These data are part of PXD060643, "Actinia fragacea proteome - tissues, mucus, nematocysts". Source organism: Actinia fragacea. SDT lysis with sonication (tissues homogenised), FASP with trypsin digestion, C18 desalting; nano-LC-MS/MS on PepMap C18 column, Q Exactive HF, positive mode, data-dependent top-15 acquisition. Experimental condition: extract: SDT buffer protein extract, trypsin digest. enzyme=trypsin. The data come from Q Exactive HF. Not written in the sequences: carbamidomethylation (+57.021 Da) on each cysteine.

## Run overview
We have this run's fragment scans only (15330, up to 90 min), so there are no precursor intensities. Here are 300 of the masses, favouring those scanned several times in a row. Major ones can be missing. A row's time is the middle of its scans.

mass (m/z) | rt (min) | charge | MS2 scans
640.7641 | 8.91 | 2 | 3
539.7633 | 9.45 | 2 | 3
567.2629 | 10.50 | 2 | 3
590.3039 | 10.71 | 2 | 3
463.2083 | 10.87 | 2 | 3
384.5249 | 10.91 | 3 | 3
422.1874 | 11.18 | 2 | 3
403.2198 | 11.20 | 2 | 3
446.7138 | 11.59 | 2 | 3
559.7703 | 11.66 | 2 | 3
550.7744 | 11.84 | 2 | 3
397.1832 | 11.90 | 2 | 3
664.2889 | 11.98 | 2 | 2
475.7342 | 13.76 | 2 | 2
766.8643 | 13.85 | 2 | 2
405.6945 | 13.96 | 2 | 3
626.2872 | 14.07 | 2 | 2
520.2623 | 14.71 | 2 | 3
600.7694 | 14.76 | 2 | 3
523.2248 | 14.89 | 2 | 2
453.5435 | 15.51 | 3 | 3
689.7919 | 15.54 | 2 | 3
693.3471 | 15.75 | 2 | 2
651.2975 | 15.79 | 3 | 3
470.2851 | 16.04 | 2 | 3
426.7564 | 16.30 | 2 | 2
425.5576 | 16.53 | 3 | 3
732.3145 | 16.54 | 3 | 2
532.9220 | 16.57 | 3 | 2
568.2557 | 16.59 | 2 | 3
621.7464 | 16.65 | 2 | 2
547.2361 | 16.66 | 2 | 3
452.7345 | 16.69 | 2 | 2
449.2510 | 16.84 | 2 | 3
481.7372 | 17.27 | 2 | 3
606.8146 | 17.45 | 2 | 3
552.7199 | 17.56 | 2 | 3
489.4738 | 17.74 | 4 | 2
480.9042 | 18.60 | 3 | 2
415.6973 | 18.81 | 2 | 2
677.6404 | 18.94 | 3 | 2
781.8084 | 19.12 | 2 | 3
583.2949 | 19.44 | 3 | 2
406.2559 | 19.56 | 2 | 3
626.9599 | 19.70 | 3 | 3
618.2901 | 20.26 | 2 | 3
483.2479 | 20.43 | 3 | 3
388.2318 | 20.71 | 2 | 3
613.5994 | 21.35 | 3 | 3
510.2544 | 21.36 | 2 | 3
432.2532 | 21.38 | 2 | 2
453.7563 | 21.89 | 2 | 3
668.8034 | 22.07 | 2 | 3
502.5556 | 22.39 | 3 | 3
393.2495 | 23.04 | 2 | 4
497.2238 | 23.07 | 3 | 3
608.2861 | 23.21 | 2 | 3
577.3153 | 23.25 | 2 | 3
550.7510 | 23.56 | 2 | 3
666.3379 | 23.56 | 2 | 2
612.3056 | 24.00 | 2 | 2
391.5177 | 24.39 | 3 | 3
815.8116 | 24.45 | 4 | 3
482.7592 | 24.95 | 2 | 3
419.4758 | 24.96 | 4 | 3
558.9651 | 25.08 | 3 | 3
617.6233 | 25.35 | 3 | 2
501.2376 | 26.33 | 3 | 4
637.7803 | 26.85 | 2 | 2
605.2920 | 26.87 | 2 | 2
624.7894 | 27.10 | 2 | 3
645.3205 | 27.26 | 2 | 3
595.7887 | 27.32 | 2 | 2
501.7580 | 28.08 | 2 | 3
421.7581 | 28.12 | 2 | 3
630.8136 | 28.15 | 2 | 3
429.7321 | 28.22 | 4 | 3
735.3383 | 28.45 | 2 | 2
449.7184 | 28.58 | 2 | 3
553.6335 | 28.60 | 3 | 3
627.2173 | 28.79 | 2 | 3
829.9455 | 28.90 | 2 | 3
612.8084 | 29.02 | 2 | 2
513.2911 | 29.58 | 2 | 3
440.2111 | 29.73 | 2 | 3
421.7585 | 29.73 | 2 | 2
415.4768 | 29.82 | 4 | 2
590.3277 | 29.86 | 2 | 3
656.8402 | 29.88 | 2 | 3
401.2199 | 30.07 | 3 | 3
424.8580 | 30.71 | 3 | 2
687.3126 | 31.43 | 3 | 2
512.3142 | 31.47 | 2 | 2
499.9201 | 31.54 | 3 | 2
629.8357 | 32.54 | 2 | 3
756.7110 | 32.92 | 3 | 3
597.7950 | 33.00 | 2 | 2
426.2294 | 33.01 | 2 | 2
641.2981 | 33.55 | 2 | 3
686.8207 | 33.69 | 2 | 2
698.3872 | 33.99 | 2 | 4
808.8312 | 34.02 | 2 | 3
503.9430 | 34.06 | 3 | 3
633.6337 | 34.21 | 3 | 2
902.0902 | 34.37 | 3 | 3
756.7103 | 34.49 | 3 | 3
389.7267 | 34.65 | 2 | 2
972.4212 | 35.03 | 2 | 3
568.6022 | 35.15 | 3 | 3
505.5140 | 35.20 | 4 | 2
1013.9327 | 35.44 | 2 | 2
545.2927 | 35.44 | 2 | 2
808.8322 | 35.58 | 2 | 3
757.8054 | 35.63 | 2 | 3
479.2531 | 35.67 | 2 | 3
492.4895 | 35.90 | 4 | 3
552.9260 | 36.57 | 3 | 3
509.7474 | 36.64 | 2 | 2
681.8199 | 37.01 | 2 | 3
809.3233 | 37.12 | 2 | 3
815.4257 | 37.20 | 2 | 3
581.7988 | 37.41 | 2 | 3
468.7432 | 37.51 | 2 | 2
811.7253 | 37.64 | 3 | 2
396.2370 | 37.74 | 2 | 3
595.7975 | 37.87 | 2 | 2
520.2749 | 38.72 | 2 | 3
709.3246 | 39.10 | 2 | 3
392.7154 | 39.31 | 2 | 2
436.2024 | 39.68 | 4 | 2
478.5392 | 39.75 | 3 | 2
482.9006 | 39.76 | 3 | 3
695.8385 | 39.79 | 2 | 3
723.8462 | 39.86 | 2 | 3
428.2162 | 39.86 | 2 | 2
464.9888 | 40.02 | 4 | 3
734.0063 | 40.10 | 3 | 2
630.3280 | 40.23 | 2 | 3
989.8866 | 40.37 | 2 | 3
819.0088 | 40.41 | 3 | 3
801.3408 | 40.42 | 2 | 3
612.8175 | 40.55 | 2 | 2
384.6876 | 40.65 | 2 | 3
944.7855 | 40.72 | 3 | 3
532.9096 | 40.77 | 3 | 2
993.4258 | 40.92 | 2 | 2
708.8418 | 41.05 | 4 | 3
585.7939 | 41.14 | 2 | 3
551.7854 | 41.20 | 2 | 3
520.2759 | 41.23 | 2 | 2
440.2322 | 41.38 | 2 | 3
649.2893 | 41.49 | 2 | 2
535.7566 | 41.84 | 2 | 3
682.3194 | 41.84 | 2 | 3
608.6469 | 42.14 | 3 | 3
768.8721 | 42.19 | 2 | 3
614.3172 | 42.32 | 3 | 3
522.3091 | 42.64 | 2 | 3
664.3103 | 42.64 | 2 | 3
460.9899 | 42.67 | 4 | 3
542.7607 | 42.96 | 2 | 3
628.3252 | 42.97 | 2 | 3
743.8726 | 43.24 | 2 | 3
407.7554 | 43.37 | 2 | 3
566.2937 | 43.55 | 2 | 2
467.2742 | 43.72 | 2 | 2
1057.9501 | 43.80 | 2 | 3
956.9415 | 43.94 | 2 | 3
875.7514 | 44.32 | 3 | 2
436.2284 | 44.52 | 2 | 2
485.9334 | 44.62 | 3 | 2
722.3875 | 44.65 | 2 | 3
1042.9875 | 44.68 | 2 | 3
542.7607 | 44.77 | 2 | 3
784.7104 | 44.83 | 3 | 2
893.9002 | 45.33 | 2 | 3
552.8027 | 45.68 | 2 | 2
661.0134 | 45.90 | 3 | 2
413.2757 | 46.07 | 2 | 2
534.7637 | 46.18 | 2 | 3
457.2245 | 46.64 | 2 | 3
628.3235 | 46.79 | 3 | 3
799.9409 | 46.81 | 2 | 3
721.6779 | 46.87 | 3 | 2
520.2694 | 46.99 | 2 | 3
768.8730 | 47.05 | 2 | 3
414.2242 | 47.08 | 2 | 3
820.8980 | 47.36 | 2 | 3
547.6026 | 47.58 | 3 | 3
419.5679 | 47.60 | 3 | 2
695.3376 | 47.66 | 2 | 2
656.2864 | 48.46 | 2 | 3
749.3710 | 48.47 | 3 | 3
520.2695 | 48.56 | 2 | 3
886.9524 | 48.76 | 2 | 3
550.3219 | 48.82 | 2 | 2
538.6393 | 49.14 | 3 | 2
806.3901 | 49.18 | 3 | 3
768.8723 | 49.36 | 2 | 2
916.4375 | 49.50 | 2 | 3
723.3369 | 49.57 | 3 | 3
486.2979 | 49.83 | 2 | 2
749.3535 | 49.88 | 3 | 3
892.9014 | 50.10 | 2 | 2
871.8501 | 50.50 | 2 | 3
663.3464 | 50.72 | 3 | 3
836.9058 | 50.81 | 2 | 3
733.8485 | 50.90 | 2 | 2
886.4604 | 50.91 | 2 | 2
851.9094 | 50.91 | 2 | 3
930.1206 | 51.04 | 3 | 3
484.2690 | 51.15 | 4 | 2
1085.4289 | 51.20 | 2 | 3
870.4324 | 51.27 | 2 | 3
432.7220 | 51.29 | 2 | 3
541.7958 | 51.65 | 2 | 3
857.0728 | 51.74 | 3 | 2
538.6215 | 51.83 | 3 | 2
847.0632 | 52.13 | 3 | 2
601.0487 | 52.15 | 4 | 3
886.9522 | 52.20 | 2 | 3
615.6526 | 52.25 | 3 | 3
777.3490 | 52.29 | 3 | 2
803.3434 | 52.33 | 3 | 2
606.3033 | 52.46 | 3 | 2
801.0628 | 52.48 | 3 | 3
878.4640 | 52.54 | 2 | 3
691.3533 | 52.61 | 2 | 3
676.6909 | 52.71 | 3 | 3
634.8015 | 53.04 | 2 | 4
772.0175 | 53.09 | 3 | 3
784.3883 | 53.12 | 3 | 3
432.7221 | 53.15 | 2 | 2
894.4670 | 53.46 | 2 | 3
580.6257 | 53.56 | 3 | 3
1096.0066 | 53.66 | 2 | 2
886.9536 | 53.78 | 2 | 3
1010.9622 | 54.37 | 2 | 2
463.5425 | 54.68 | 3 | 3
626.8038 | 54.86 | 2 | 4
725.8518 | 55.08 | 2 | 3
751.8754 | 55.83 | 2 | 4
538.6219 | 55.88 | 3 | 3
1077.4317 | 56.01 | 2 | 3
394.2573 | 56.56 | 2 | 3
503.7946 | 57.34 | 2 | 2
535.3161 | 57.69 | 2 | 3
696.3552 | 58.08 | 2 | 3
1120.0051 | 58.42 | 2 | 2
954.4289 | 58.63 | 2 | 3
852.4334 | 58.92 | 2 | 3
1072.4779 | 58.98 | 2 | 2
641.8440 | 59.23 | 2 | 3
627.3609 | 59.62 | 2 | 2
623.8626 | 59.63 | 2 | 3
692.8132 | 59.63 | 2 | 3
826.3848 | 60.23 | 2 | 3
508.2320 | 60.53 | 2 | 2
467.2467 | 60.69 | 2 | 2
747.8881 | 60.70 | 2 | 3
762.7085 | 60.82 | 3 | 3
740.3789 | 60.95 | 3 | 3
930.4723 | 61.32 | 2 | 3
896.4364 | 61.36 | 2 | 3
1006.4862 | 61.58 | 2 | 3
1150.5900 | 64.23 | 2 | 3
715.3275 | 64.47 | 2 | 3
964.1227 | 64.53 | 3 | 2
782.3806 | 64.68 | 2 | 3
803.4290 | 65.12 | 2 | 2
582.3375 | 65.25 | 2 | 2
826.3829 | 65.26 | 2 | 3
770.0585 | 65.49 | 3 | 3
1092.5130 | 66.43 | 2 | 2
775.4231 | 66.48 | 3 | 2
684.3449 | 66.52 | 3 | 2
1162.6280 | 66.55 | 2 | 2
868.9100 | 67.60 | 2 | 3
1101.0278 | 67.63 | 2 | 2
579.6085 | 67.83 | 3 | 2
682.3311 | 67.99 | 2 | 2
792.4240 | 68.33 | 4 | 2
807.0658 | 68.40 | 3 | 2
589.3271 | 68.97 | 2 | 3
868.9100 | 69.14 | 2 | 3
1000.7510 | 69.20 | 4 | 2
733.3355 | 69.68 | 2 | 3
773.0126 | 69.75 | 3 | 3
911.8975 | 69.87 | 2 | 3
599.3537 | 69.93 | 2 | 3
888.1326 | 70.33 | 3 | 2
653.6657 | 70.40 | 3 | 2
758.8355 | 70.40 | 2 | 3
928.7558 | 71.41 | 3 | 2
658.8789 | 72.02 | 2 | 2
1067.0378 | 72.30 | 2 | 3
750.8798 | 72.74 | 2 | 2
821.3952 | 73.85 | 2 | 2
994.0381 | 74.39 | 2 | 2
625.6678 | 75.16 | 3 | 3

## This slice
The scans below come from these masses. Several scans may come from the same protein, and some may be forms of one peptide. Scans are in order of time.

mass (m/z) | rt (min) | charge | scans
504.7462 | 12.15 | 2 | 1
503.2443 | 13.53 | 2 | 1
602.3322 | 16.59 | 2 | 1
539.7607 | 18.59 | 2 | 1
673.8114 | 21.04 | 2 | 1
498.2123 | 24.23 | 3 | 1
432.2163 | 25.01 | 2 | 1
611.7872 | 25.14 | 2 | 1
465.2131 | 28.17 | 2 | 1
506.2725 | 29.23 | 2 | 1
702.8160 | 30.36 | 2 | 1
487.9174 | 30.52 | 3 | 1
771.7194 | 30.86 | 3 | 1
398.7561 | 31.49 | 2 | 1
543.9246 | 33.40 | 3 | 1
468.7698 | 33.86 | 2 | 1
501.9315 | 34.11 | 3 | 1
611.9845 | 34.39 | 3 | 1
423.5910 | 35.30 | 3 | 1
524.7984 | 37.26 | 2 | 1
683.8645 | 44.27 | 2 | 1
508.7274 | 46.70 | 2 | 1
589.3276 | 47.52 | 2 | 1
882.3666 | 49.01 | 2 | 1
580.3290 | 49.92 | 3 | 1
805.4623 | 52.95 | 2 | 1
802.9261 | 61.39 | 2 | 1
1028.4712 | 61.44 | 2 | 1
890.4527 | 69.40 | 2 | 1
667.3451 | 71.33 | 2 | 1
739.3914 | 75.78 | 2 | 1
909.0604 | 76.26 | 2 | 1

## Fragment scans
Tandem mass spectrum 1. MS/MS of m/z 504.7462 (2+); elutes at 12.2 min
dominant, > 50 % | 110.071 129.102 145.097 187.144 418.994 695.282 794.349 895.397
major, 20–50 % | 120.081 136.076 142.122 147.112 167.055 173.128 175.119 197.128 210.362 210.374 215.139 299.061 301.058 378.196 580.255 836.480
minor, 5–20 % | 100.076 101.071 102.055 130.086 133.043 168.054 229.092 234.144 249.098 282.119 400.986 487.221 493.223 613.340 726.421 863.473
Fragment ions: 147.112 [y1 +K], 234.144 [y2 +S], 378.196 [y4 +GS], 493.223 [y5 +D], 580.255 [y6 +S], 695.282 [y7 +D], 794.349 [y8 +V], 895.397 [y9 +T], 215.139 [b2 +IT], 129.102 [y1-18], 130.086 [y1-17], 282.119 [y6-17(2+)], 197.128 [b2-18], 187.144 [a2]
Top candidate: ITVDSDGSSK
Reliability: 99%
Source protein: Major antigen-like (LOC116302482, A0A6P8ILJ0, Actinia tenebrosa)

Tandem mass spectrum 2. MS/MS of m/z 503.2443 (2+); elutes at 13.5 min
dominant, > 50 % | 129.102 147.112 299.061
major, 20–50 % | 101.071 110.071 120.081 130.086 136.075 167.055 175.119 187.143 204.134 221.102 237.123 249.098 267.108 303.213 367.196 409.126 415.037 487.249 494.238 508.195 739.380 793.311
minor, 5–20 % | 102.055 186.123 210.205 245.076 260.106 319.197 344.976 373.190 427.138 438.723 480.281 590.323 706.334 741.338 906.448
Fragment ions: 147.112 [y1 +K], 204.134 [y2 +G], 367.196 [y3 +Y], 480.281 [y4 +L], 739.380 [y6 +CV], 438.723 [y7(2+) +H], 267.108 [b2 +EH], 427.138 [b3 +C], 129.102 [y1-18], 130.086 [y1-17], 186.123 [y2-18], 249.098 [b2-18], 409.126 [b3-18], 508.195 [b4-18], 102.055 [a1], 494.238 [prec-18(2+)], 260.106 [int. CV], 373.190 [int. CVL], 110.071 [Imm-H], 136.075 [Imm-Y]
Top candidate: EHCVLYGK
Reliability: 99%
Source protein: U-actitoxin-Avd8d-like (LOC116287015, A0A6P8H1G5, Actinia tenebrosa)

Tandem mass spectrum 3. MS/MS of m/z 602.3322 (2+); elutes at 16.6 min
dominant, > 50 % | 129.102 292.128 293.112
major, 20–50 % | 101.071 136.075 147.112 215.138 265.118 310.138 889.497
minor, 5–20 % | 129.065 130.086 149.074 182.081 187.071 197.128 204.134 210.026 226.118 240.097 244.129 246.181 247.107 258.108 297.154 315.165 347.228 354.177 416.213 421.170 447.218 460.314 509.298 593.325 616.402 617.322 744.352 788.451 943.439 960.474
Fragment ions: 147.112 [y1 +K], 246.181 [y2 +V], 347.228 [y3 +T], 460.314 [y4 +I], 616.402 [y6 +GV], 788.451 [y8 +GD], 889.497 [y9 +T], 509.298 [y10(2+) +K], 187.071 [b2 +AD], 315.165 [b3 +K], 416.213 [b4 +T], 744.352 [b8], 129.102 [y1-18], 130.086 [y1-17], 297.154 [b3-18], 593.325 [prec-18(2+)]
Top candidate: ADKTGDGVITVK
Reliability: 99%
Source protein: Calcyphosin-like protein (LOC116299150, A0A6P8ICR7, Actinia tenebrosa)

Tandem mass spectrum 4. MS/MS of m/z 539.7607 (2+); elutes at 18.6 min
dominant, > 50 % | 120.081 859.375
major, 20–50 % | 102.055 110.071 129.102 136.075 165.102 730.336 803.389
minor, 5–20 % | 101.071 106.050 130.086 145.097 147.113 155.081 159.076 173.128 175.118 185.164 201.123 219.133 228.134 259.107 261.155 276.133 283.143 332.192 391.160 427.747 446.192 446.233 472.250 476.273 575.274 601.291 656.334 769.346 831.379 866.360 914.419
Fragment ions: 147.113 [y1 +K], 261.155 [y2 +N], 332.192 [y3 +A], 446.233 [y4 +N], 575.274 [y5 +E], 803.389 [y7 +DI], 276.133 [b2 +FQ], 391.160 [b3 +D], 129.102 [y1-18], 130.086 [y1-17], 914.419 [y8-17], 259.107 [b2-17], 101.071 [Imm-Q], 102.055 [Imm-E], 120.081 [Imm-F]
Top candidate: FQDIENANK
Reliability: 99%
Source protein: Major antigen-like (LOC116302482, A0A6P8ILJ0, Actinia tenebrosa)

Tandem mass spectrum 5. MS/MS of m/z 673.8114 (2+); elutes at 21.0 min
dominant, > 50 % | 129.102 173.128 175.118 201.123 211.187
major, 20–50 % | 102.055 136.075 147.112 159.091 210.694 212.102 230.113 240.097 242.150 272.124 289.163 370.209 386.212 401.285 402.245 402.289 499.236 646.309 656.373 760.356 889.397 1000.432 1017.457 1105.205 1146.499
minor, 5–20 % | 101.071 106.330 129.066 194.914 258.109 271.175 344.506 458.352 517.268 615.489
Fragment ions: 175.118 [y1 +R], 289.163 [y2 +N], 402.245 [y3 +L], 517.268 [y4 +D], 646.309 [y5 +E], 760.356 [y6 +N], 889.397 [y7 +E], 1017.457 [y8 +Q], 1146.499 [y9 +E], 201.123 [b2 +SL], 1000.432 [y8-17], 173.128 [a2], 230.113 [int. EQ-28], 240.097 [int. EQ-18], 258.109 [int. EQ], 101.071 [Imm-Q], 102.055 [Imm-E]
Top candidate: SLEQENEDLNR
Reliability: 99%
Source protein: Major antigen-like (LOC116302482, A0A6P8ILJ0, Actinia tenebrosa)

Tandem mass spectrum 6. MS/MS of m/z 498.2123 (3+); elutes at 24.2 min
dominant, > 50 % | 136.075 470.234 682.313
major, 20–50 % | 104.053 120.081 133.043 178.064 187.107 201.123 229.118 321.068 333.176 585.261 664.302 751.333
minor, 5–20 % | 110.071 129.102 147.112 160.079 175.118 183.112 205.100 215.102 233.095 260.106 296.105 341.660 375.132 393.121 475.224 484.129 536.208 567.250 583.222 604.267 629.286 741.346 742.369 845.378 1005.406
Fragment ions: none made
Top candidate: unidentified

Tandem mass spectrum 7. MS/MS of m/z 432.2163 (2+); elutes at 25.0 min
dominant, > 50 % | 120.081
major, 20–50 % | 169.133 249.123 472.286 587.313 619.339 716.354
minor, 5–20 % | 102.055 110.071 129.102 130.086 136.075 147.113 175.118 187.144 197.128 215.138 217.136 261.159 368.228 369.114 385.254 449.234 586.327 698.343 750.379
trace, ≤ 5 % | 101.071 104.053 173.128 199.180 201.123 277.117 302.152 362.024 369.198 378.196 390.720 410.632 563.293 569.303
Fragment ions: 175.118 [y1 +R], 385.254 [y3 +PL], 472.286 [y4 +S], 587.313 [y5 +D], 716.354 [y6 +E], 277.117 [b2 +FE], 368.228 [y3-17], 569.303 [y5-18], 698.343 [y6-18], 249.123 [a2], 102.055 [Imm-E], 120.081 [Imm-F]
Top candidate: FEDSPLR
Reliability: 98%
Source protein: Uncharacterized protein LOC116294908 (LOC116294908, A0A6P8I0Q2, Actinia tenebrosa)

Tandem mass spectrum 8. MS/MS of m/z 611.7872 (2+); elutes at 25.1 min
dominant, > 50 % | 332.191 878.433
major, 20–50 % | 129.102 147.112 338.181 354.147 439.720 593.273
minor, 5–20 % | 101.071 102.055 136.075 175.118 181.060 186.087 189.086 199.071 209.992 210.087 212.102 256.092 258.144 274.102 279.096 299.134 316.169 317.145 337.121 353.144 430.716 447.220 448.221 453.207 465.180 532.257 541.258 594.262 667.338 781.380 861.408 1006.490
Fragment ions: 175.118 [y1 +R], 338.181 [y2 +Y], 453.207 [y3 +D], 667.338 [y5 +TL], 781.380 [y6 +N], 878.433 [y7 +P], 439.720 [y7(2+)], 1006.490 [y9 +GA], 274.102 [b3 +ESG], 861.408 [y7-17], 430.716 [y7-18(2+)], 199.071 [b2-18], 256.092 [b3-18], 102.055 [a1], 189.086 [a2], 212.102 [int. PN], 279.096 [int. DY], 541.258 [int. PNTLD], 136.075 [Imm-Y]
Top candidate: ESGAPNTLDYR
Reliability: 99%
Source protein: Inorganic pyrophosphatase (LOC116288228, A0A6P8HE66, Actinia tenebrosa)

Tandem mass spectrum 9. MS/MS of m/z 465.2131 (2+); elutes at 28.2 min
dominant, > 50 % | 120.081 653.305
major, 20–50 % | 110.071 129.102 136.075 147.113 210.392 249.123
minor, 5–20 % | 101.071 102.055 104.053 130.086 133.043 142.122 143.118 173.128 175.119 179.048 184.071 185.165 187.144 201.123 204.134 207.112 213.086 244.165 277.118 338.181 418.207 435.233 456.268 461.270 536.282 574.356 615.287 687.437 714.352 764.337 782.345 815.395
Fragment ions: 175.119 [y1 +R], 338.181 [y2 +Y], 435.233 [y3 +P], 653.305 [y5 +SM], 782.345 [y6 +E], 277.118 [b2 +FE], 418.207 [y3-17], 764.337 [y6-18], 249.123 [a2], 102.055 [Imm-E], 104.053 [Imm-M], 120.081 [Imm-F], 136.075 [Imm-Y]
Top candidate: FESMPYR
Reliability: 98%
Source protein: Serine hydroxymethyltransferase (LOC116295461, A0A6P8HUZ8, Actinia tenebrosa)

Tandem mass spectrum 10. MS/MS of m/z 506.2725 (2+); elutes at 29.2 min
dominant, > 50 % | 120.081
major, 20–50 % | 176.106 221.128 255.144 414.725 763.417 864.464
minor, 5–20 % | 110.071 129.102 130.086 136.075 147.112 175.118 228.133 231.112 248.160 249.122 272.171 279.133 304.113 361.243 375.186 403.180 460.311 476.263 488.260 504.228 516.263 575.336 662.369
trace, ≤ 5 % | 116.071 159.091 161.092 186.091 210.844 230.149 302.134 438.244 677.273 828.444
Fragment ions: 147.112 [y1 +K], 248.160 [y2 +T], 361.243 [y3 +I], 460.311 [y4 +V], 575.336 [y5 +D], 662.369 [y6 +S], 763.417 [y7 +T], 864.464 [y8 +T], 249.122 [b2 +FT], 129.102 [y1-18], 130.086 [y1-17], 230.149 [y2-18], 231.112 [b2-18], 221.128 [a2], 302.134 [int. SDV], 304.113 [int. TSD], 403.180 [int. TSDV], 120.081 [Imm-F]
Top candidate: FTTSDVITK
Reliability: 99%
Source protein: Protein CDV3 homolog (LOC116291778, A0A6P8HQD0, Actinia tenebrosa)

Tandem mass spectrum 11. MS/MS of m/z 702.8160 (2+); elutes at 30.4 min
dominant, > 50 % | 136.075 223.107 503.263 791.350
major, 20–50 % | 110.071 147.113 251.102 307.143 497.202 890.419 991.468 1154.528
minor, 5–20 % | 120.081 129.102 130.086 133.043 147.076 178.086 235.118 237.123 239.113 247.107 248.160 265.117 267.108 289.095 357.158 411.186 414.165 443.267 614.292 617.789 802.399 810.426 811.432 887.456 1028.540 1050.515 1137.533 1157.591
Fragment ions: 147.113 [y1 +K], 307.143 [y2 +C], 503.263 [y4 +PV], 791.350 [y6 +CQ], 890.419 [y7 +V], 991.468 [y8 +T], 1154.528 [y9 +Y], 251.102 [b2 +SY], 414.165 [b3 +Y], 129.102 [y1-18], 130.086 [y1-17], 497.202 [b4-18], 223.107 [a2], 237.123 [int. YT-28], 247.107 [int. YT-18], 265.117 [int. YT], 289.095 [int. CQ], 357.158 [int. PVC], 133.043 [Imm-C(cam)], 136.075 [Imm-Y]
Top candidate: SYYTVCQPVCK
Reliability: 99%
Source protein: Uncharacterized protein LOC116294908 (LOC116294908, A0A6P8I0Q2, Actinia tenebrosa)

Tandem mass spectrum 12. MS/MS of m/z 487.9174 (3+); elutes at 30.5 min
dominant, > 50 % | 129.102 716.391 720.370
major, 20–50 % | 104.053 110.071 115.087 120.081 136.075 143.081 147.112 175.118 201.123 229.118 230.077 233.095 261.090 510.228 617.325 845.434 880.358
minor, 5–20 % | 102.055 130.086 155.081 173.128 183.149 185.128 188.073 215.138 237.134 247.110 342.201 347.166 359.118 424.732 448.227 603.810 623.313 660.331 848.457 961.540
Fragment ions: 175.118 [y1 +R], 347.166 [y3 +GD], 510.228 [y4 +Y], 623.313 [y5 +L], 720.370 [y6 +P], 848.457 [y7 +K], 424.732 [y7(2+)], 961.540 [y8 +L], 660.331 [y11(2+) +NDE], 143.081 [b2 +AA], 115.087 [a2], 359.118 [int. NDE], 102.055 [Imm-E], 136.075 [Imm-Y]
Top candidate: AANDELKPLYGDR
Reliability: 99%
Source protein: Major antigen-like (LOC116302482, A0A6P8ILJ0, Actinia tenebrosa)

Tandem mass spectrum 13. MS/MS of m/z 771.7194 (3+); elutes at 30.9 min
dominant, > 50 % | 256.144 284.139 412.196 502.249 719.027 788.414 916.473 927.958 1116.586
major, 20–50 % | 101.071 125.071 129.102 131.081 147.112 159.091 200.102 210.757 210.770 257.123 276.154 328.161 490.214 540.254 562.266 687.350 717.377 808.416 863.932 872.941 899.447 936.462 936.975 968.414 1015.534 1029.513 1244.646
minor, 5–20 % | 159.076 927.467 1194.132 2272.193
Fragment ions: 147.112 [y1 +K], 276.154 [y2 +E], 502.249 [y4 +PE], 717.377 [y6 +SK], 788.414 [y7 +A], 916.473 [y8 +Q], 1015.534 [y9 +V], 1116.586 [y10 +T], 1244.646 [y11 +Q], 808.416 [y15(2+)], 1029.513 [y18(2+) +WQQ], 719.027 [y19(3+) +P], 159.076 [b2 +AS], 129.102 [y1-18], 899.447 [y8-17], 863.932 [y16-17(2+)], 927.467 [y17-18(2+)], 927.958 [y17-17(2+)], 131.081 [a2], 200.102 [int. QA], 256.144 [int. PW-28], 257.123 [int. QQ], 284.139 [int. PW], 328.161 [int. QQA], 412.196 [int. PWQ], 540.254 [int. PWQQ], 101.071 [Imm-Q], 159.091 [Imm-W]
Top candidate: ASPWQQATAQQTVQASKPEEK
Reliability: 99%
Source protein: Protein CDV3 homolog (LOC116291778, A0A6P8HQD0, Actinia tenebrosa)

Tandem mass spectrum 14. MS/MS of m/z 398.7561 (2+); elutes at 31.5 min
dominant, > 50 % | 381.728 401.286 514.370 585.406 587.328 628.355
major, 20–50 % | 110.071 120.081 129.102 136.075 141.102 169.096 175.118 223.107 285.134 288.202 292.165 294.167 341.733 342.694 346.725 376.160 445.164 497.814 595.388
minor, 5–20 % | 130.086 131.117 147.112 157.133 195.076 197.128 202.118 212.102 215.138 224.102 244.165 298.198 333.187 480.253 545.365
Fragment ions: 175.118 [y1 +R], 288.202 [y2 +L], 401.286 [y3 +L], 514.370 [y4 +I], 585.406 [y5 +A], 341.733 [y6(2+) +P], 212.102 [b2 +NP], 195.076 [b2-17]
Top candidate: NPAILLR
Reliability: 99%
Source protein: Beta-galactosidase (LOC116296428, A0A6P8HY59, Actinia tenebrosa)

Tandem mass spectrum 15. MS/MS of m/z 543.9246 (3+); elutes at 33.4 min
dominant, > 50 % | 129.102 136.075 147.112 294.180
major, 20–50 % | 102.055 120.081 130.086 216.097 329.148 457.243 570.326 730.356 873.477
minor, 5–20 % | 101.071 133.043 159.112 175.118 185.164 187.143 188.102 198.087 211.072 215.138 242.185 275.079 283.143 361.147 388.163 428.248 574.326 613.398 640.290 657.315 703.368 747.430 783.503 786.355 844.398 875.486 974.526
Fragment ions: 175.118 [y1 +R], 457.243 [y4 +PGQ], 570.326 [y5 +L], 730.356 [y6 +C], 844.398 [y7 +N], 786.355 [b7], 101.071 [Imm-Q], 133.043 [Imm-C(cam)]
Top candidate: NALNNCVNCLPGQR
Reliability: 90%
Source protein: Talin-2-like (LOC116304195, A0A6P8IU60, Actinia tenebrosa)

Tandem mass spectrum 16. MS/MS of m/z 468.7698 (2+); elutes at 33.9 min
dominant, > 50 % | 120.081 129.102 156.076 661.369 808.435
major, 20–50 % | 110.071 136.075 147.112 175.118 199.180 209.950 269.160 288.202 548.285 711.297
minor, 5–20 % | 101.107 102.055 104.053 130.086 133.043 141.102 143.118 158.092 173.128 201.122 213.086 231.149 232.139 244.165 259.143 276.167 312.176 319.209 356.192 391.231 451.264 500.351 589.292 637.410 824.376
Fragment ions: 175.118 [y1 +R], 288.202 [y2 +L], 548.285 [y4 +ME], 661.369 [y5 +L], 808.435 [y6 +F], 276.167 [b2 +KF], 158.092 [y1-17], 259.143 [b2-17], 101.107 [a1], 102.055 [Imm-E], 104.053 [Imm-M], 120.081 [Imm-F]
Top candidate: KFLMELR
Reliability: 95%
Source protein: Eukaryotic translation initiation factor 4E-binding protein 1-like (LOC116289002, A0A6P8H5T2, Actinia tenebrosa)

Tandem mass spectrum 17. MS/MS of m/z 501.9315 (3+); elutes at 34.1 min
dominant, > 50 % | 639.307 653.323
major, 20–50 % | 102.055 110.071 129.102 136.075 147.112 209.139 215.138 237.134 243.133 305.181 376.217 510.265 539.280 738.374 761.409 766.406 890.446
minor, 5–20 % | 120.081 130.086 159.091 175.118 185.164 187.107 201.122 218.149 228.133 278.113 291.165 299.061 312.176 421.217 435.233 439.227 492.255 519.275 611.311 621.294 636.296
Fragment ions: 147.112 [y1 +K], 218.149 [y2 +A], 305.181 [y3 +S], 376.217 [y4 +A], 539.280 [y5 +Y], 653.323 [y6 +N], 766.406 [y7 +L], 237.134 [b2 +HV], 439.227 [b4 +TT], 510.265 [b5 +A], 639.307 [b6 +E], 738.374 [b7 +V], 129.102 [y1-18], 130.086 [y1-17], 201.122 [y2-17], 636.296 [y6-17], 421.217 [b4-18], 492.255 [b5-18], 621.294 [b6-18], 209.139 [a2], 611.311 [a6], 228.133 [int. LN], 278.113 [int. NY], 102.055 [Imm-E], 110.071 [Imm-H], 136.075 [Imm-Y]
Top candidate: HVTTAEVLNYASAK
Reliability: 99%
Source protein: Melanotransferrin-like (LOC116303713, A0A6P8IS45, Actinia tenebrosa)

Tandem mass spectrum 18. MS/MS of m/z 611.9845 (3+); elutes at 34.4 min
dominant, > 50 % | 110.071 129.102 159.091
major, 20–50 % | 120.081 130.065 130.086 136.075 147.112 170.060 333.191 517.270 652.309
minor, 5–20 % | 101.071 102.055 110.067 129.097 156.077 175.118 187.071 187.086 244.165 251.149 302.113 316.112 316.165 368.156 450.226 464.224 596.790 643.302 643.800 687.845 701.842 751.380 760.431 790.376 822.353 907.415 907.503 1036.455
Fragment ions: 147.112 [y1 +K], 333.191 [y2 +W], 760.431 [y6], 907.503 [y7 +F], 790.376 [b9], 464.224 [b10(2+) +H], 652.309 [b13(2+) +FTQ], 701.842 [b14(2+) +V], 751.380 [b15(2+) +V], 129.102 [y1-18], 130.086 [y1-17], 316.165 [y2-17], 643.302 [b13-18(2+)], 643.800 [b13-17(2+)], 101.071 [Imm-Q], 110.071 [Imm-H], 120.081 [Imm-F], 159.091 [Imm-W]
Top candidate: KGGFQGGTGHFTQVVWK
Reliability: 90%
Source protein: Golgi-associated plant pathogenesis-related protein 1-like (LOC116287103, A0A6P8H1R0, Actinia tenebrosa)

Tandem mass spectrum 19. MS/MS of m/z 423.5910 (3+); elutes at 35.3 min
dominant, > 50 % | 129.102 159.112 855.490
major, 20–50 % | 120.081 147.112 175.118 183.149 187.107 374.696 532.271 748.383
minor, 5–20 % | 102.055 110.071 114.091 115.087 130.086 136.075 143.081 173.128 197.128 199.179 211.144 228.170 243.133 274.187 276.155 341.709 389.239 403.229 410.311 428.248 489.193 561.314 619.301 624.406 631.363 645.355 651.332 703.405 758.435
Fragment ions: 175.118 [y1 +R], 274.187 [y2 +V], 403.229 [y3 +E], 532.271 [y4 +E], 645.355 [y5 +L], 758.435 [y6 +L], 855.490 [y7 +P], 428.248 [y7(2+)], 187.107 [b2 +SV], 624.406 [b6], 159.112 [a2], 183.149 [int. PL-28], 211.144 [int. PL], 228.170 [int. VK], 243.133 [int. LE], 102.055 [Imm-E]
Top candidate: SVVKPLLEEVR
Reliability: 99%
Source protein: Counting factor 60-like (LOC116299823, A0A6P8I8L1, Actinia tenebrosa)

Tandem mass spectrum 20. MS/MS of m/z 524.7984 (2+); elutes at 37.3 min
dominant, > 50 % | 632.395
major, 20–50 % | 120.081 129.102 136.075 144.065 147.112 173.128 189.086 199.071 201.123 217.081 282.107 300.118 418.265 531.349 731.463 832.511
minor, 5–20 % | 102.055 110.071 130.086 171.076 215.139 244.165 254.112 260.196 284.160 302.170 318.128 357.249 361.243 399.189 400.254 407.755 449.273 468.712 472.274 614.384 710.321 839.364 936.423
Fragment ions: 147.112 [y1 +K], 260.196 [y2 +L], 361.243 [y3 +T], 418.265 [y4 +G], 531.349 [y5 +I], 632.395 [y6 +T], 731.463 [y7 +V], 832.511 [y8 +T], 217.081 [b2 +DT], 318.128 [b3 +T], 129.102 [y1-18], 130.086 [y1-17], 400.254 [y4-18], 614.384 [y6-18], 407.755 [y8-18(2+)], 199.071 [b2-18], 300.118 [b3-18], 399.189 [b4-18], 189.086 [a2], 173.128 [int. TV-28], 201.123 [int. TV], 215.139 [int. TI], 284.160 [int. TTV-18], 302.170 [int. TTV]
Top candidate: DTTVTIGTLK
Reliability: 99%
Source protein: Melanotransferrin-like (LOC116303713, A0A6P8IS45, Actinia tenebrosa)

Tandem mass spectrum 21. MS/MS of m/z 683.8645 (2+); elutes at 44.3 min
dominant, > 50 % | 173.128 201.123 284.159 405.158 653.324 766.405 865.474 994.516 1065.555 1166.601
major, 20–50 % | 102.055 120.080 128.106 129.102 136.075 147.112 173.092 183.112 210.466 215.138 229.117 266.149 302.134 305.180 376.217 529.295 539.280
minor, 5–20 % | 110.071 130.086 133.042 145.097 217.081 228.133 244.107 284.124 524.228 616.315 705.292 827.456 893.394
Relative to scan 17, this peptide measures about 137.06 Da lighter. Recurring here: scan 17's y1, y3, y4, y5, y6 and y7.
Fragment ions: 147.112 [y1 +K], 305.180 [y3 +SA], 376.217 [y4 +A], 539.280 [y5 +Y], 653.324 [y6 +N], 766.405 [y7 +L], 865.474 [y8 +V], 994.516 [y9 +E], 1065.555 [y10 +A], 1166.601 [y11 +T], 201.123 [b2 +VT], 129.102 [y1-18], 130.086 [y1-17], 183.112 [b2-18], 284.159 [b3-18], 173.128 [a2], 145.097 [int. TA-28], 173.092 [int. TA], 228.133 [int. LN], 229.117 [int. EV], 284.124 [int. TAE-18], 302.134 [int. TAE], 102.055 [Imm-E], 136.075 [Imm-Y]
Top candidate: VTTAEVLNYASAK
Reliability: 99%
Source protein: Melanotransferrin-like (LOC116303713, A0A6P8IS45, Actinia tenebrosa)

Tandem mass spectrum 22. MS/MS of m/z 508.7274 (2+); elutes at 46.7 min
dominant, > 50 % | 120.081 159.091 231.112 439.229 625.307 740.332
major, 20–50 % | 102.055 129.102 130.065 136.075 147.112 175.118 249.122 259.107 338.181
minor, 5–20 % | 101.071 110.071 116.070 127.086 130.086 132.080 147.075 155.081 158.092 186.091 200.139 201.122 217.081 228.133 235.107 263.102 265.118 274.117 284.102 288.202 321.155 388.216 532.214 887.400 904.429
Fragment ions: 175.118 [y1 +R], 338.181 [y2 +Y], 439.229 [y3 +T], 625.307 [y4 +W], 740.332 [y5 +D], 887.400 [y6 +F], 158.092 [y1-17], 321.155 [y2-17], 259.107 [b2-18], 102.055 [a1], 249.122 [a2], 235.107 [int. FD-28], 263.102 [int. FD], 265.118 [int. TY], 120.081 [Imm-F], 136.075 [Imm-Y], 159.091 [Imm-W]
Top candidate: EFDWTYR
Reliability: 99%
Source protein: Uncharacterized protein LOC116299648 (LOC116299648, A0A6P8IDF1, Actinia tenebrosa)

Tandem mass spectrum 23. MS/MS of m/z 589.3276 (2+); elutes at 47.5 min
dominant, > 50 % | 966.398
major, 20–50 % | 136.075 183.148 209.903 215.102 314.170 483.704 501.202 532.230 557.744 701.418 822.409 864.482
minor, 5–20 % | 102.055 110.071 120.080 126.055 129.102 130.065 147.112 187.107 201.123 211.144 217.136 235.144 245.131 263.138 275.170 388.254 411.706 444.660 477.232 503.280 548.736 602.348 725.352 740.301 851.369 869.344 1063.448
Fragment ions: 147.112 [y1 +K], 275.170 [y2 +Q], 388.254 [y3 +L], 503.280 [y4 +D], 602.348 [y5 +V], 701.418 [y6 +V], 864.482 [y7 +Y], 215.102 [b2 +VD], 314.170 [b3 +V], 477.232 [b4 +Y], 129.102 [y1-18], 187.107 [a2], 136.075 [Imm-Y]
Top candidate: VDVYVVDLQK
Reliability: 99%
Source protein: Major antigen-like (LOC116302482, A0A6P8ILJ0, Actinia tenebrosa)

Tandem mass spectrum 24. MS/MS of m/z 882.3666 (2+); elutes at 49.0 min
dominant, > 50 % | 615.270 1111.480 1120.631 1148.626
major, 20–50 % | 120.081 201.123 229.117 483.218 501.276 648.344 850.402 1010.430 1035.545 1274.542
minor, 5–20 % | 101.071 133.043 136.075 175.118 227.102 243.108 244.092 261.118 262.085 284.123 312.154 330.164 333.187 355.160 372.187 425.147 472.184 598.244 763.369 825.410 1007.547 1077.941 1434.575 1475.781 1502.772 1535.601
Fragment ions: 175.118 [y1 +R], 333.187 [y3 +GT], 501.276 [y5 +PA], 648.344 [y6 +F], 763.369 [y7 +D], 850.402 [y8 +S], 1010.430 [y9 +C], 1111.480 [y10 +T], 1274.542 [y11 +Y], 1434.575 [y12 +C], 229.117 [b2 +N[Deamidated]L], 330.164 [b3 +T], 312.154 [b3-18], 472.184 [b4-18], 201.123 [a2], 262.085 [int. TC], 425.147 [int. TCY], 120.081 [Imm-F], 133.043 [Imm-C(cam)], 136.075 [Imm-Y]
Top candidate: N[Deamidated]LTCYTCSDFPAGTR
Reliability: 90%
Source protein: Uncharacterized protein LOC116299648 (LOC116299648, A0A6P8IDF1, Actinia tenebrosa)

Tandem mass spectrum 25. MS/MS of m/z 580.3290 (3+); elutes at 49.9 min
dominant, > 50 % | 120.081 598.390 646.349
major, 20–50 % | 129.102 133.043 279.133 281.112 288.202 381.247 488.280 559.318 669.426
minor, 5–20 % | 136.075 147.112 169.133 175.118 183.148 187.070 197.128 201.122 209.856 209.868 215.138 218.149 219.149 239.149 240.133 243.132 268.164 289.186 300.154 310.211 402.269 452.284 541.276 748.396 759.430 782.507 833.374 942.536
Fragment ions: 147.112 [y1 +K], 218.149 [y2 +A], 289.186 [y3 +A], 402.269 [y4 +L], 598.390 [y6 +PV], 669.426 [y7 +A], 782.507 [y8 +I], 942.536 [y9 +C], 129.102 [y1-18], 201.122 [y2-17], 239.149 [b2-18], 240.133 [b2-17], 120.081 [b2-18(2+)], 268.164 [int. PIG], 310.211 [int. PVL], 381.247 [int. PIGL], 452.284 [int. PVLAA], 541.276 [int. PIGLC], 133.043 [Imm-C(cam)]
Top candidate: QKPIGLCCIAPVLAAK
Reliability: 99%
Source protein: ES1 protein homolog, mitochondrial-like (LOC116292009, A0A6P8HR42, Actinia tenebrosa)

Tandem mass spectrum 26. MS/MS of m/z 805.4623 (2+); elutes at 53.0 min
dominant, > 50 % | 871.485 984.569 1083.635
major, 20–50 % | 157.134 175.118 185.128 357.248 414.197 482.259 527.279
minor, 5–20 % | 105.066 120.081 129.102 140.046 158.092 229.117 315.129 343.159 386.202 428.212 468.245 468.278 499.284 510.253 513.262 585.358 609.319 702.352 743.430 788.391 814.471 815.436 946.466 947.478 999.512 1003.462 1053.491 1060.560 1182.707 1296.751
Fragment ions: 357.248 [y3 +PLK], 585.358 [y5 +VE], 743.430 [y7 +GT], 814.471 [y8 +A], 871.485 [y9 +G], 984.569 [y10 +L], 1083.635 [y11 +V], 1182.707 [y12 +V], 1296.751 [y13 +N], 185.128 [b2 +IA], 428.212 [b4 +EN], 527.279 [b5 +V], 129.102 [y1-18], 468.278 [y4-18], 510.253 [b5-17], 609.319 [b6-17], 157.134 [a2], 499.284 [a5], 229.117 [int. VE], 315.129 [int. AEN], 343.159 [int. ENV], 414.197 [int. AENV]
Top candidate: IAENVVLGAGTVEPLK
Reliability: 99%
Source protein: Adhesion G protein-coupled receptor B2-like isoform X1 (LOC116303512, A0A6P8IPX3, Actinia tenebrosa)

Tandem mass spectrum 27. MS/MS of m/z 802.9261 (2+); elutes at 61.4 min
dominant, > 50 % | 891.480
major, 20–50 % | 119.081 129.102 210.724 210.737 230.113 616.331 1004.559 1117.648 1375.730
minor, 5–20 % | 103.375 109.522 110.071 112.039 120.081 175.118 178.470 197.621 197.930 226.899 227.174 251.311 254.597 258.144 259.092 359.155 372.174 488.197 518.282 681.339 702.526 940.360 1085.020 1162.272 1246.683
Fragment ions: 518.282 [y4], 681.339 [y5 +Y], 891.480 [y7 +PI], 1004.559 [y8 +L], 1117.648 [y9 +L], 1246.683 [y10 +E], 1375.730 [y11 +E], 230.113 [b2 +TQ], 359.155 [b3 +E], 488.197 [b4 +E], 129.102 [y1-18], 258.144 [y2-18], 227.174 [int. LL], 259.092 [int. EE], 372.174 [int. EEL], 616.331 [int. PIYLE]
Top candidate: TQEELLPIYLEEK
Reliability: 99%
Source protein: Trichohyalin-like isoform X1 (LOC116302381, A0A6P8IMA5, Actinia tenebrosa)

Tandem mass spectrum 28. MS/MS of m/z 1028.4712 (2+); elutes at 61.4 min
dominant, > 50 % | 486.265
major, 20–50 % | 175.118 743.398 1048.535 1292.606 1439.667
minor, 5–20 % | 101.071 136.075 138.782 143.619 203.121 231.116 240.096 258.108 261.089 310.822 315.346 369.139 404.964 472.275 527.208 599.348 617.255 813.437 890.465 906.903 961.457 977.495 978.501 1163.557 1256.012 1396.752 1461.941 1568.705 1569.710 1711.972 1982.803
Fragment ions: 175.118 [y1 +R], 486.265 [y4 +PVD], 599.348 [y5 +I], 743.398 [y7 +GS], 890.465 [y8 +F], 977.495 [y9 +S], 1048.535 [y10 +A], 1163.557 [y11 +D], 1292.606 [y12 +E], 1439.667 [y13 +F], 1568.705 [y14 +E], 231.116 [b2 +VM], 617.255 [b5 +EQE], 203.121 [a2], 240.096 [int. EQ-18], 258.108 [int. EQ], 261.089 [int. ME], 101.071 [Imm-Q], 978.501 [y9 13C], 1569.710 [y14 13C]
Top candidate: VMEQEFEDASFGSIPVDR
Reliability: 99%
Source protein: Adhesion G protein-coupled receptor B2-like isoform X1 (LOC116303512, A0A6P8IPX3, Actinia tenebrosa)

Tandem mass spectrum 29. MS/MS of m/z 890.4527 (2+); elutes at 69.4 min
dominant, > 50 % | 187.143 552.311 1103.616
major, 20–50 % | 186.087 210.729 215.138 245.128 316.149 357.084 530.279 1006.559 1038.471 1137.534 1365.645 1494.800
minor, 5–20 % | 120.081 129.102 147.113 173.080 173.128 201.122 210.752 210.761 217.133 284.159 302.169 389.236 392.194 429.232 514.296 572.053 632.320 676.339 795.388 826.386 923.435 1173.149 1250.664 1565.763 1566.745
Fragment ions: 147.113 [y1 +K], 389.236 [y3 +LE], 632.320 [y5 +EN], 795.388 [y6 +Y], 923.435 [y7 +Q], 1038.471 [y8 +D], 1137.534 [y9 +V], 1365.645 [y11 +DI], 1565.763 [y13 +SL], 215.138 [b2 +TL], 302.169 [b3 +S], 530.279 [b5 +LD], 129.102 [y1-18], 284.159 [b3-18], 187.143 [a2], 316.149 [int. SLD], 429.232 [int. LSLD]
Top candidate: TLSLDIVDQYENLEK
Reliability: 99%
Source protein: Alanine--glyoxylate aminotransferase (LOC116301113, A0A6P8IH56, Actinia tenebrosa)

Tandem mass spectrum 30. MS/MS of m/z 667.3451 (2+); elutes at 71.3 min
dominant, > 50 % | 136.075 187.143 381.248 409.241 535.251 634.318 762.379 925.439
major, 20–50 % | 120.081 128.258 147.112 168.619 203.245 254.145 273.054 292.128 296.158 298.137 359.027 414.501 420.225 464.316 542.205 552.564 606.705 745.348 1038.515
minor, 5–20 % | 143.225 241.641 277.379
Fragment ions: 147.112 [y1 +K], 420.225 [y3 +CL], 535.251 [y4 +D], 634.318 [y5 +V], 762.379 [y6 +Q], 925.439 [y7 +Y], 1038.515 [y8 +L], 296.158 [b3 +[Gln->pyro-Glu]-QAL], 409.241 [b4 +L], 745.348 [y6-17], 381.248 [a4], 292.128 [int. YQ], 136.075 [Imm-Y]
Top candidate: [Gln->pyro-Glu]-QALLYQVDCLK
Reliability: 99%
Source protein: Leucine-rich repeat flightless-interacting protein 2-like (LOC116294515, A0A6P8HS56, Actinia tenebrosa)

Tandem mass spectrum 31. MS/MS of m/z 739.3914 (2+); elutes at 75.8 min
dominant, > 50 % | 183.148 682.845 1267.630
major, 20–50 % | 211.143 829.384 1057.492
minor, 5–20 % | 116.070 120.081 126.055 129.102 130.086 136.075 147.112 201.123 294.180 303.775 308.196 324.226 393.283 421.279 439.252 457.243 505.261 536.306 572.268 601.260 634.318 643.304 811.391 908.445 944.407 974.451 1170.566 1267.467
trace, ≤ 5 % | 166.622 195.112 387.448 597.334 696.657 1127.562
Fragment ions: 147.112 [y1 +K], 294.180 [y2 +F], 457.243 [y3 +Y], 572.268 [y4 +D], 643.304 [y5 +A], 829.384 [y6 +W], 944.407 [y7 +D], 1057.492 [y8 +I], 1267.630 [y10 +PI], 634.318 [y10(2+)], 682.845 [y11(2+) +P], 211.143 [b2 +LP], 308.196 [b3 +P], 421.279 [b4 +I], 129.102 [y1-18], 130.086 [y1-17], 183.148 [a2], 393.283 [a4], 195.112 [int. PP], 324.226 [int. PII], 439.252 [int. PIID], 536.306 [int. PPIID], 120.081 [Imm-F], 136.075 [Imm-Y]
Top candidate: LPPIIDWADYFK
Reliability: 99%
Source protein: Uncharacterized protein LOC116294908 (LOC116294908, A0A6P8I0Q2, Actinia tenebrosa)

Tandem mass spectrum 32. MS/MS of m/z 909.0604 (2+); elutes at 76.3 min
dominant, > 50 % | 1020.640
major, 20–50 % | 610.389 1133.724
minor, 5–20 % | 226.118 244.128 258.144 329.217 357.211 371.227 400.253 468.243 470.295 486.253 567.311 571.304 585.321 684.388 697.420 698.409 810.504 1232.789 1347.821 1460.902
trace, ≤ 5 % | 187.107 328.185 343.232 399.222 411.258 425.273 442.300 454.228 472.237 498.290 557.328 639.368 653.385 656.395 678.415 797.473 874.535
Fragment ions: 343.232 [y3 +PVK], 400.253 [y4 +G], 610.389 [y6 +PL], 697.420 [y7 +S], 810.504 [y8 +L], 1020.640 [y10 +PI], 1133.724 [y11 +L], 1232.789 [y12 +V], 1347.821 [y13 +D], 1460.902 [y14 +L], 187.107 [b2 +VS], 244.128 [b3 +G], 357.211 [b4 +L], 470.295 [b5 +L], 585.321 [b6 +D], 684.388 [b7 +V], 797.473 [b8 +L], 226.118 [b3-18], 567.311 [b6-18], 329.217 [a4], 442.300 [a5], 557.328 [a6], 656.395 [a7], 258.144 [int. SGL], 328.185 [int. LDV], 371.227 [int. SGLL], 399.222 [int. GLLD], 411.258 [int. PILS]
Top candidate: VSGLLDVLPILSPLGPVK
Reliability: 99%
Source protein: Beta-galactosidase (LOC116296428, A0A6P8HY59, Actinia tenebrosa)

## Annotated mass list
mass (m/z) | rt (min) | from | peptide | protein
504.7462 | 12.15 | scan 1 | ITVDSDGSSK | Major antigen-like (A0A6P8ILJ0)
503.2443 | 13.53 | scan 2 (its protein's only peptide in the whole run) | EHCVLYGK | U-actitoxin-Avd8d-like (A0A6P8H1G5) (rests on one peptide)
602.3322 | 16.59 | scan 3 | ADKTGDGVITVK | Calcyphosin-like protein (A0A6P8ICR7)
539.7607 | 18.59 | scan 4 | FQDIENANK | Major antigen-like (A0A6P8ILJ0)
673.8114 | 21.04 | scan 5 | SLEQENEDLNR | Major antigen-like (A0A6P8ILJ0)
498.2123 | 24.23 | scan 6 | unknown | -
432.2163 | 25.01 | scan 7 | FEDSPLR | Uncharacterized protein LOC116294908 (A0A6P8I0Q2)
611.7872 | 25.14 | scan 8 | ESGAPNTLDYR | Inorganic pyrophosphatase (A0A6P8HE66)
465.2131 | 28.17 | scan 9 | FESMPYR | Serine hydroxymethyltransferase (A0A6P8HUZ8)
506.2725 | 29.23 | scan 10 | FTTSDVITK | Protein CDV3 homolog (A0A6P8HQD0)
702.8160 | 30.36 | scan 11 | SYYTVCQPVCK | Uncharacterized protein LOC116294908 (A0A6P8I0Q2)
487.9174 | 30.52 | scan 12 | AANDELKPLYGDR | Major antigen-like (A0A6P8ILJ0)
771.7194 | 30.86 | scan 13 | ASPWQQATAQQTVQASKPEEK | Protein CDV3 homolog (A0A6P8HQD0)
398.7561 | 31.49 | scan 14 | NPAILLR | Beta-galactosidase (A0A6P8HY59)
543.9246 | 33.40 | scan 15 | NALNNCVNCLPGQR | Talin-2-like (A0A6P8IU60)
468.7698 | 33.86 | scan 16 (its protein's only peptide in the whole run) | KFLMELR | Eukaryotic translation initiation factor 4E-binding protein 1-like (A0A6P8H5T2) (rests on one peptide)
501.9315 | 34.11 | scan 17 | HVTTAEVLNYASAK | Melanotransferrin-like (A0A6P8IS45)
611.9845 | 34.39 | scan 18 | KGGFQGGTGHFTQVVWK | Golgi-associated plant pathogenesis-related protein 1-like (A0A6P8H1R0)
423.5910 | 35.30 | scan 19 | SVVKPLLEEVR | Counting factor 60-like (A0A6P8I8L1)
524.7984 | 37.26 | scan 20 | DTTVTIGTLK | Melanotransferrin-like (A0A6P8IS45)
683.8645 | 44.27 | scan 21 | VTTAEVLNYASAK | Melanotransferrin-like (A0A6P8IS45)
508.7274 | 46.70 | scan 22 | EFDWTYR | Uncharacterized protein LOC116299648 (A0A6P8IDF1)
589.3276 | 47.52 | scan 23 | VDVYVVDLQK | Major antigen-like (A0A6P8ILJ0)
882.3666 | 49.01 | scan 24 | N[Deamidated]LTCYTCSDFPAGTR | Uncharacterized protein LOC116299648 (A0A6P8IDF1)
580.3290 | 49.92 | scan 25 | QKPIGLCCIAPVLAAK | ES1 protein homolog, mitochondrial-like (A0A6P8HR42)
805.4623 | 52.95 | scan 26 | IAENVVLGAGTVEPLK | Adhesion G protein-coupled receptor B2-like isoform X1 (A0A6P8IPX3)
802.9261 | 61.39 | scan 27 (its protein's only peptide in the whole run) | TQEELLPIYLEEK | Trichohyalin-like isoform X1 (A0A6P8IMA5) (rests on one peptide)
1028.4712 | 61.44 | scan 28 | VMEQEFEDASFGSIPVDR | Adhesion G protein-coupled receptor B2-like isoform X1 (A0A6P8IPX3)
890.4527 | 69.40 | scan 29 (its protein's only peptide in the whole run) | TLSLDIVDQYENLEK | Alanine--glyoxylate aminotransferase (A0A6P8IH56) (rests on one peptide)
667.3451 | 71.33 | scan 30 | [Gln->pyro-Glu]-QALLYQVDCLK | Leucine-rich repeat flightless-interacting protein 2-like (A0A6P8HS56)
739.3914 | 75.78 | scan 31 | LPPIIDWADYFK | Uncharacterized protein LOC116294908 (A0A6P8I0Q2)
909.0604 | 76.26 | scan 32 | VSGLLDVLPILSPLGPVK | Beta-galactosidase (A0A6P8HY59)

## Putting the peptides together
- Scans 1, 4, 5, 12 and 23: 5 peptides of Major antigen-like (LOC116302482, A0A6P8ILJ0, Actinia tenebrosa). These scans cover residues 1502-1511, 1593-1601, 1644-1656, 1793-1803 and 3555-3564 of its 3603 residues.
- Scans 7, 11 and 31: 3 peptides of Uncharacterized protein LOC116294908 (LOC116294908, A0A6P8I0Q2, Actinia tenebrosa). These scans cover residues 30-36, 252-262 and 301-312 of its 365 residues.
- Scans 10 and 13: 2 peptides of Protein CDV3 homolog (LOC116291778, A0A6P8HQD0, Actinia tenebrosa). These scans cover residues 79-87 and 171-191 of its 288 residues.
- Scans 14 and 32: 2 peptides of Beta-galactosidase (LOC116296428, A0A6P8HY59, Actinia tenebrosa). These scans cover residues 138-144 and 384-401 of its 688 residues.
- Scans 17, 20 and 21: 3 peptides of Melanotransferrin-like (LOC116303713, A0A6P8IS45, Actinia tenebrosa). These scans cover residues 121-130 and 232-245 of its 395 residues.
- Scans 22 and 24: 2 peptides of Uncharacterized protein LOC116299648 (LOC116299648, A0A6P8IDF1, Actinia tenebrosa). These scans cover residues 81-95 and 143-149 of its 235 residues.
- Scans 26 and 28: 2 peptides of Adhesion G protein-coupled receptor B2-like isoform X1 (LOC116303512, A0A6P8IPX3, Actinia tenebrosa). These scans cover residues 540-557 and 752-767 of its 1620 residues.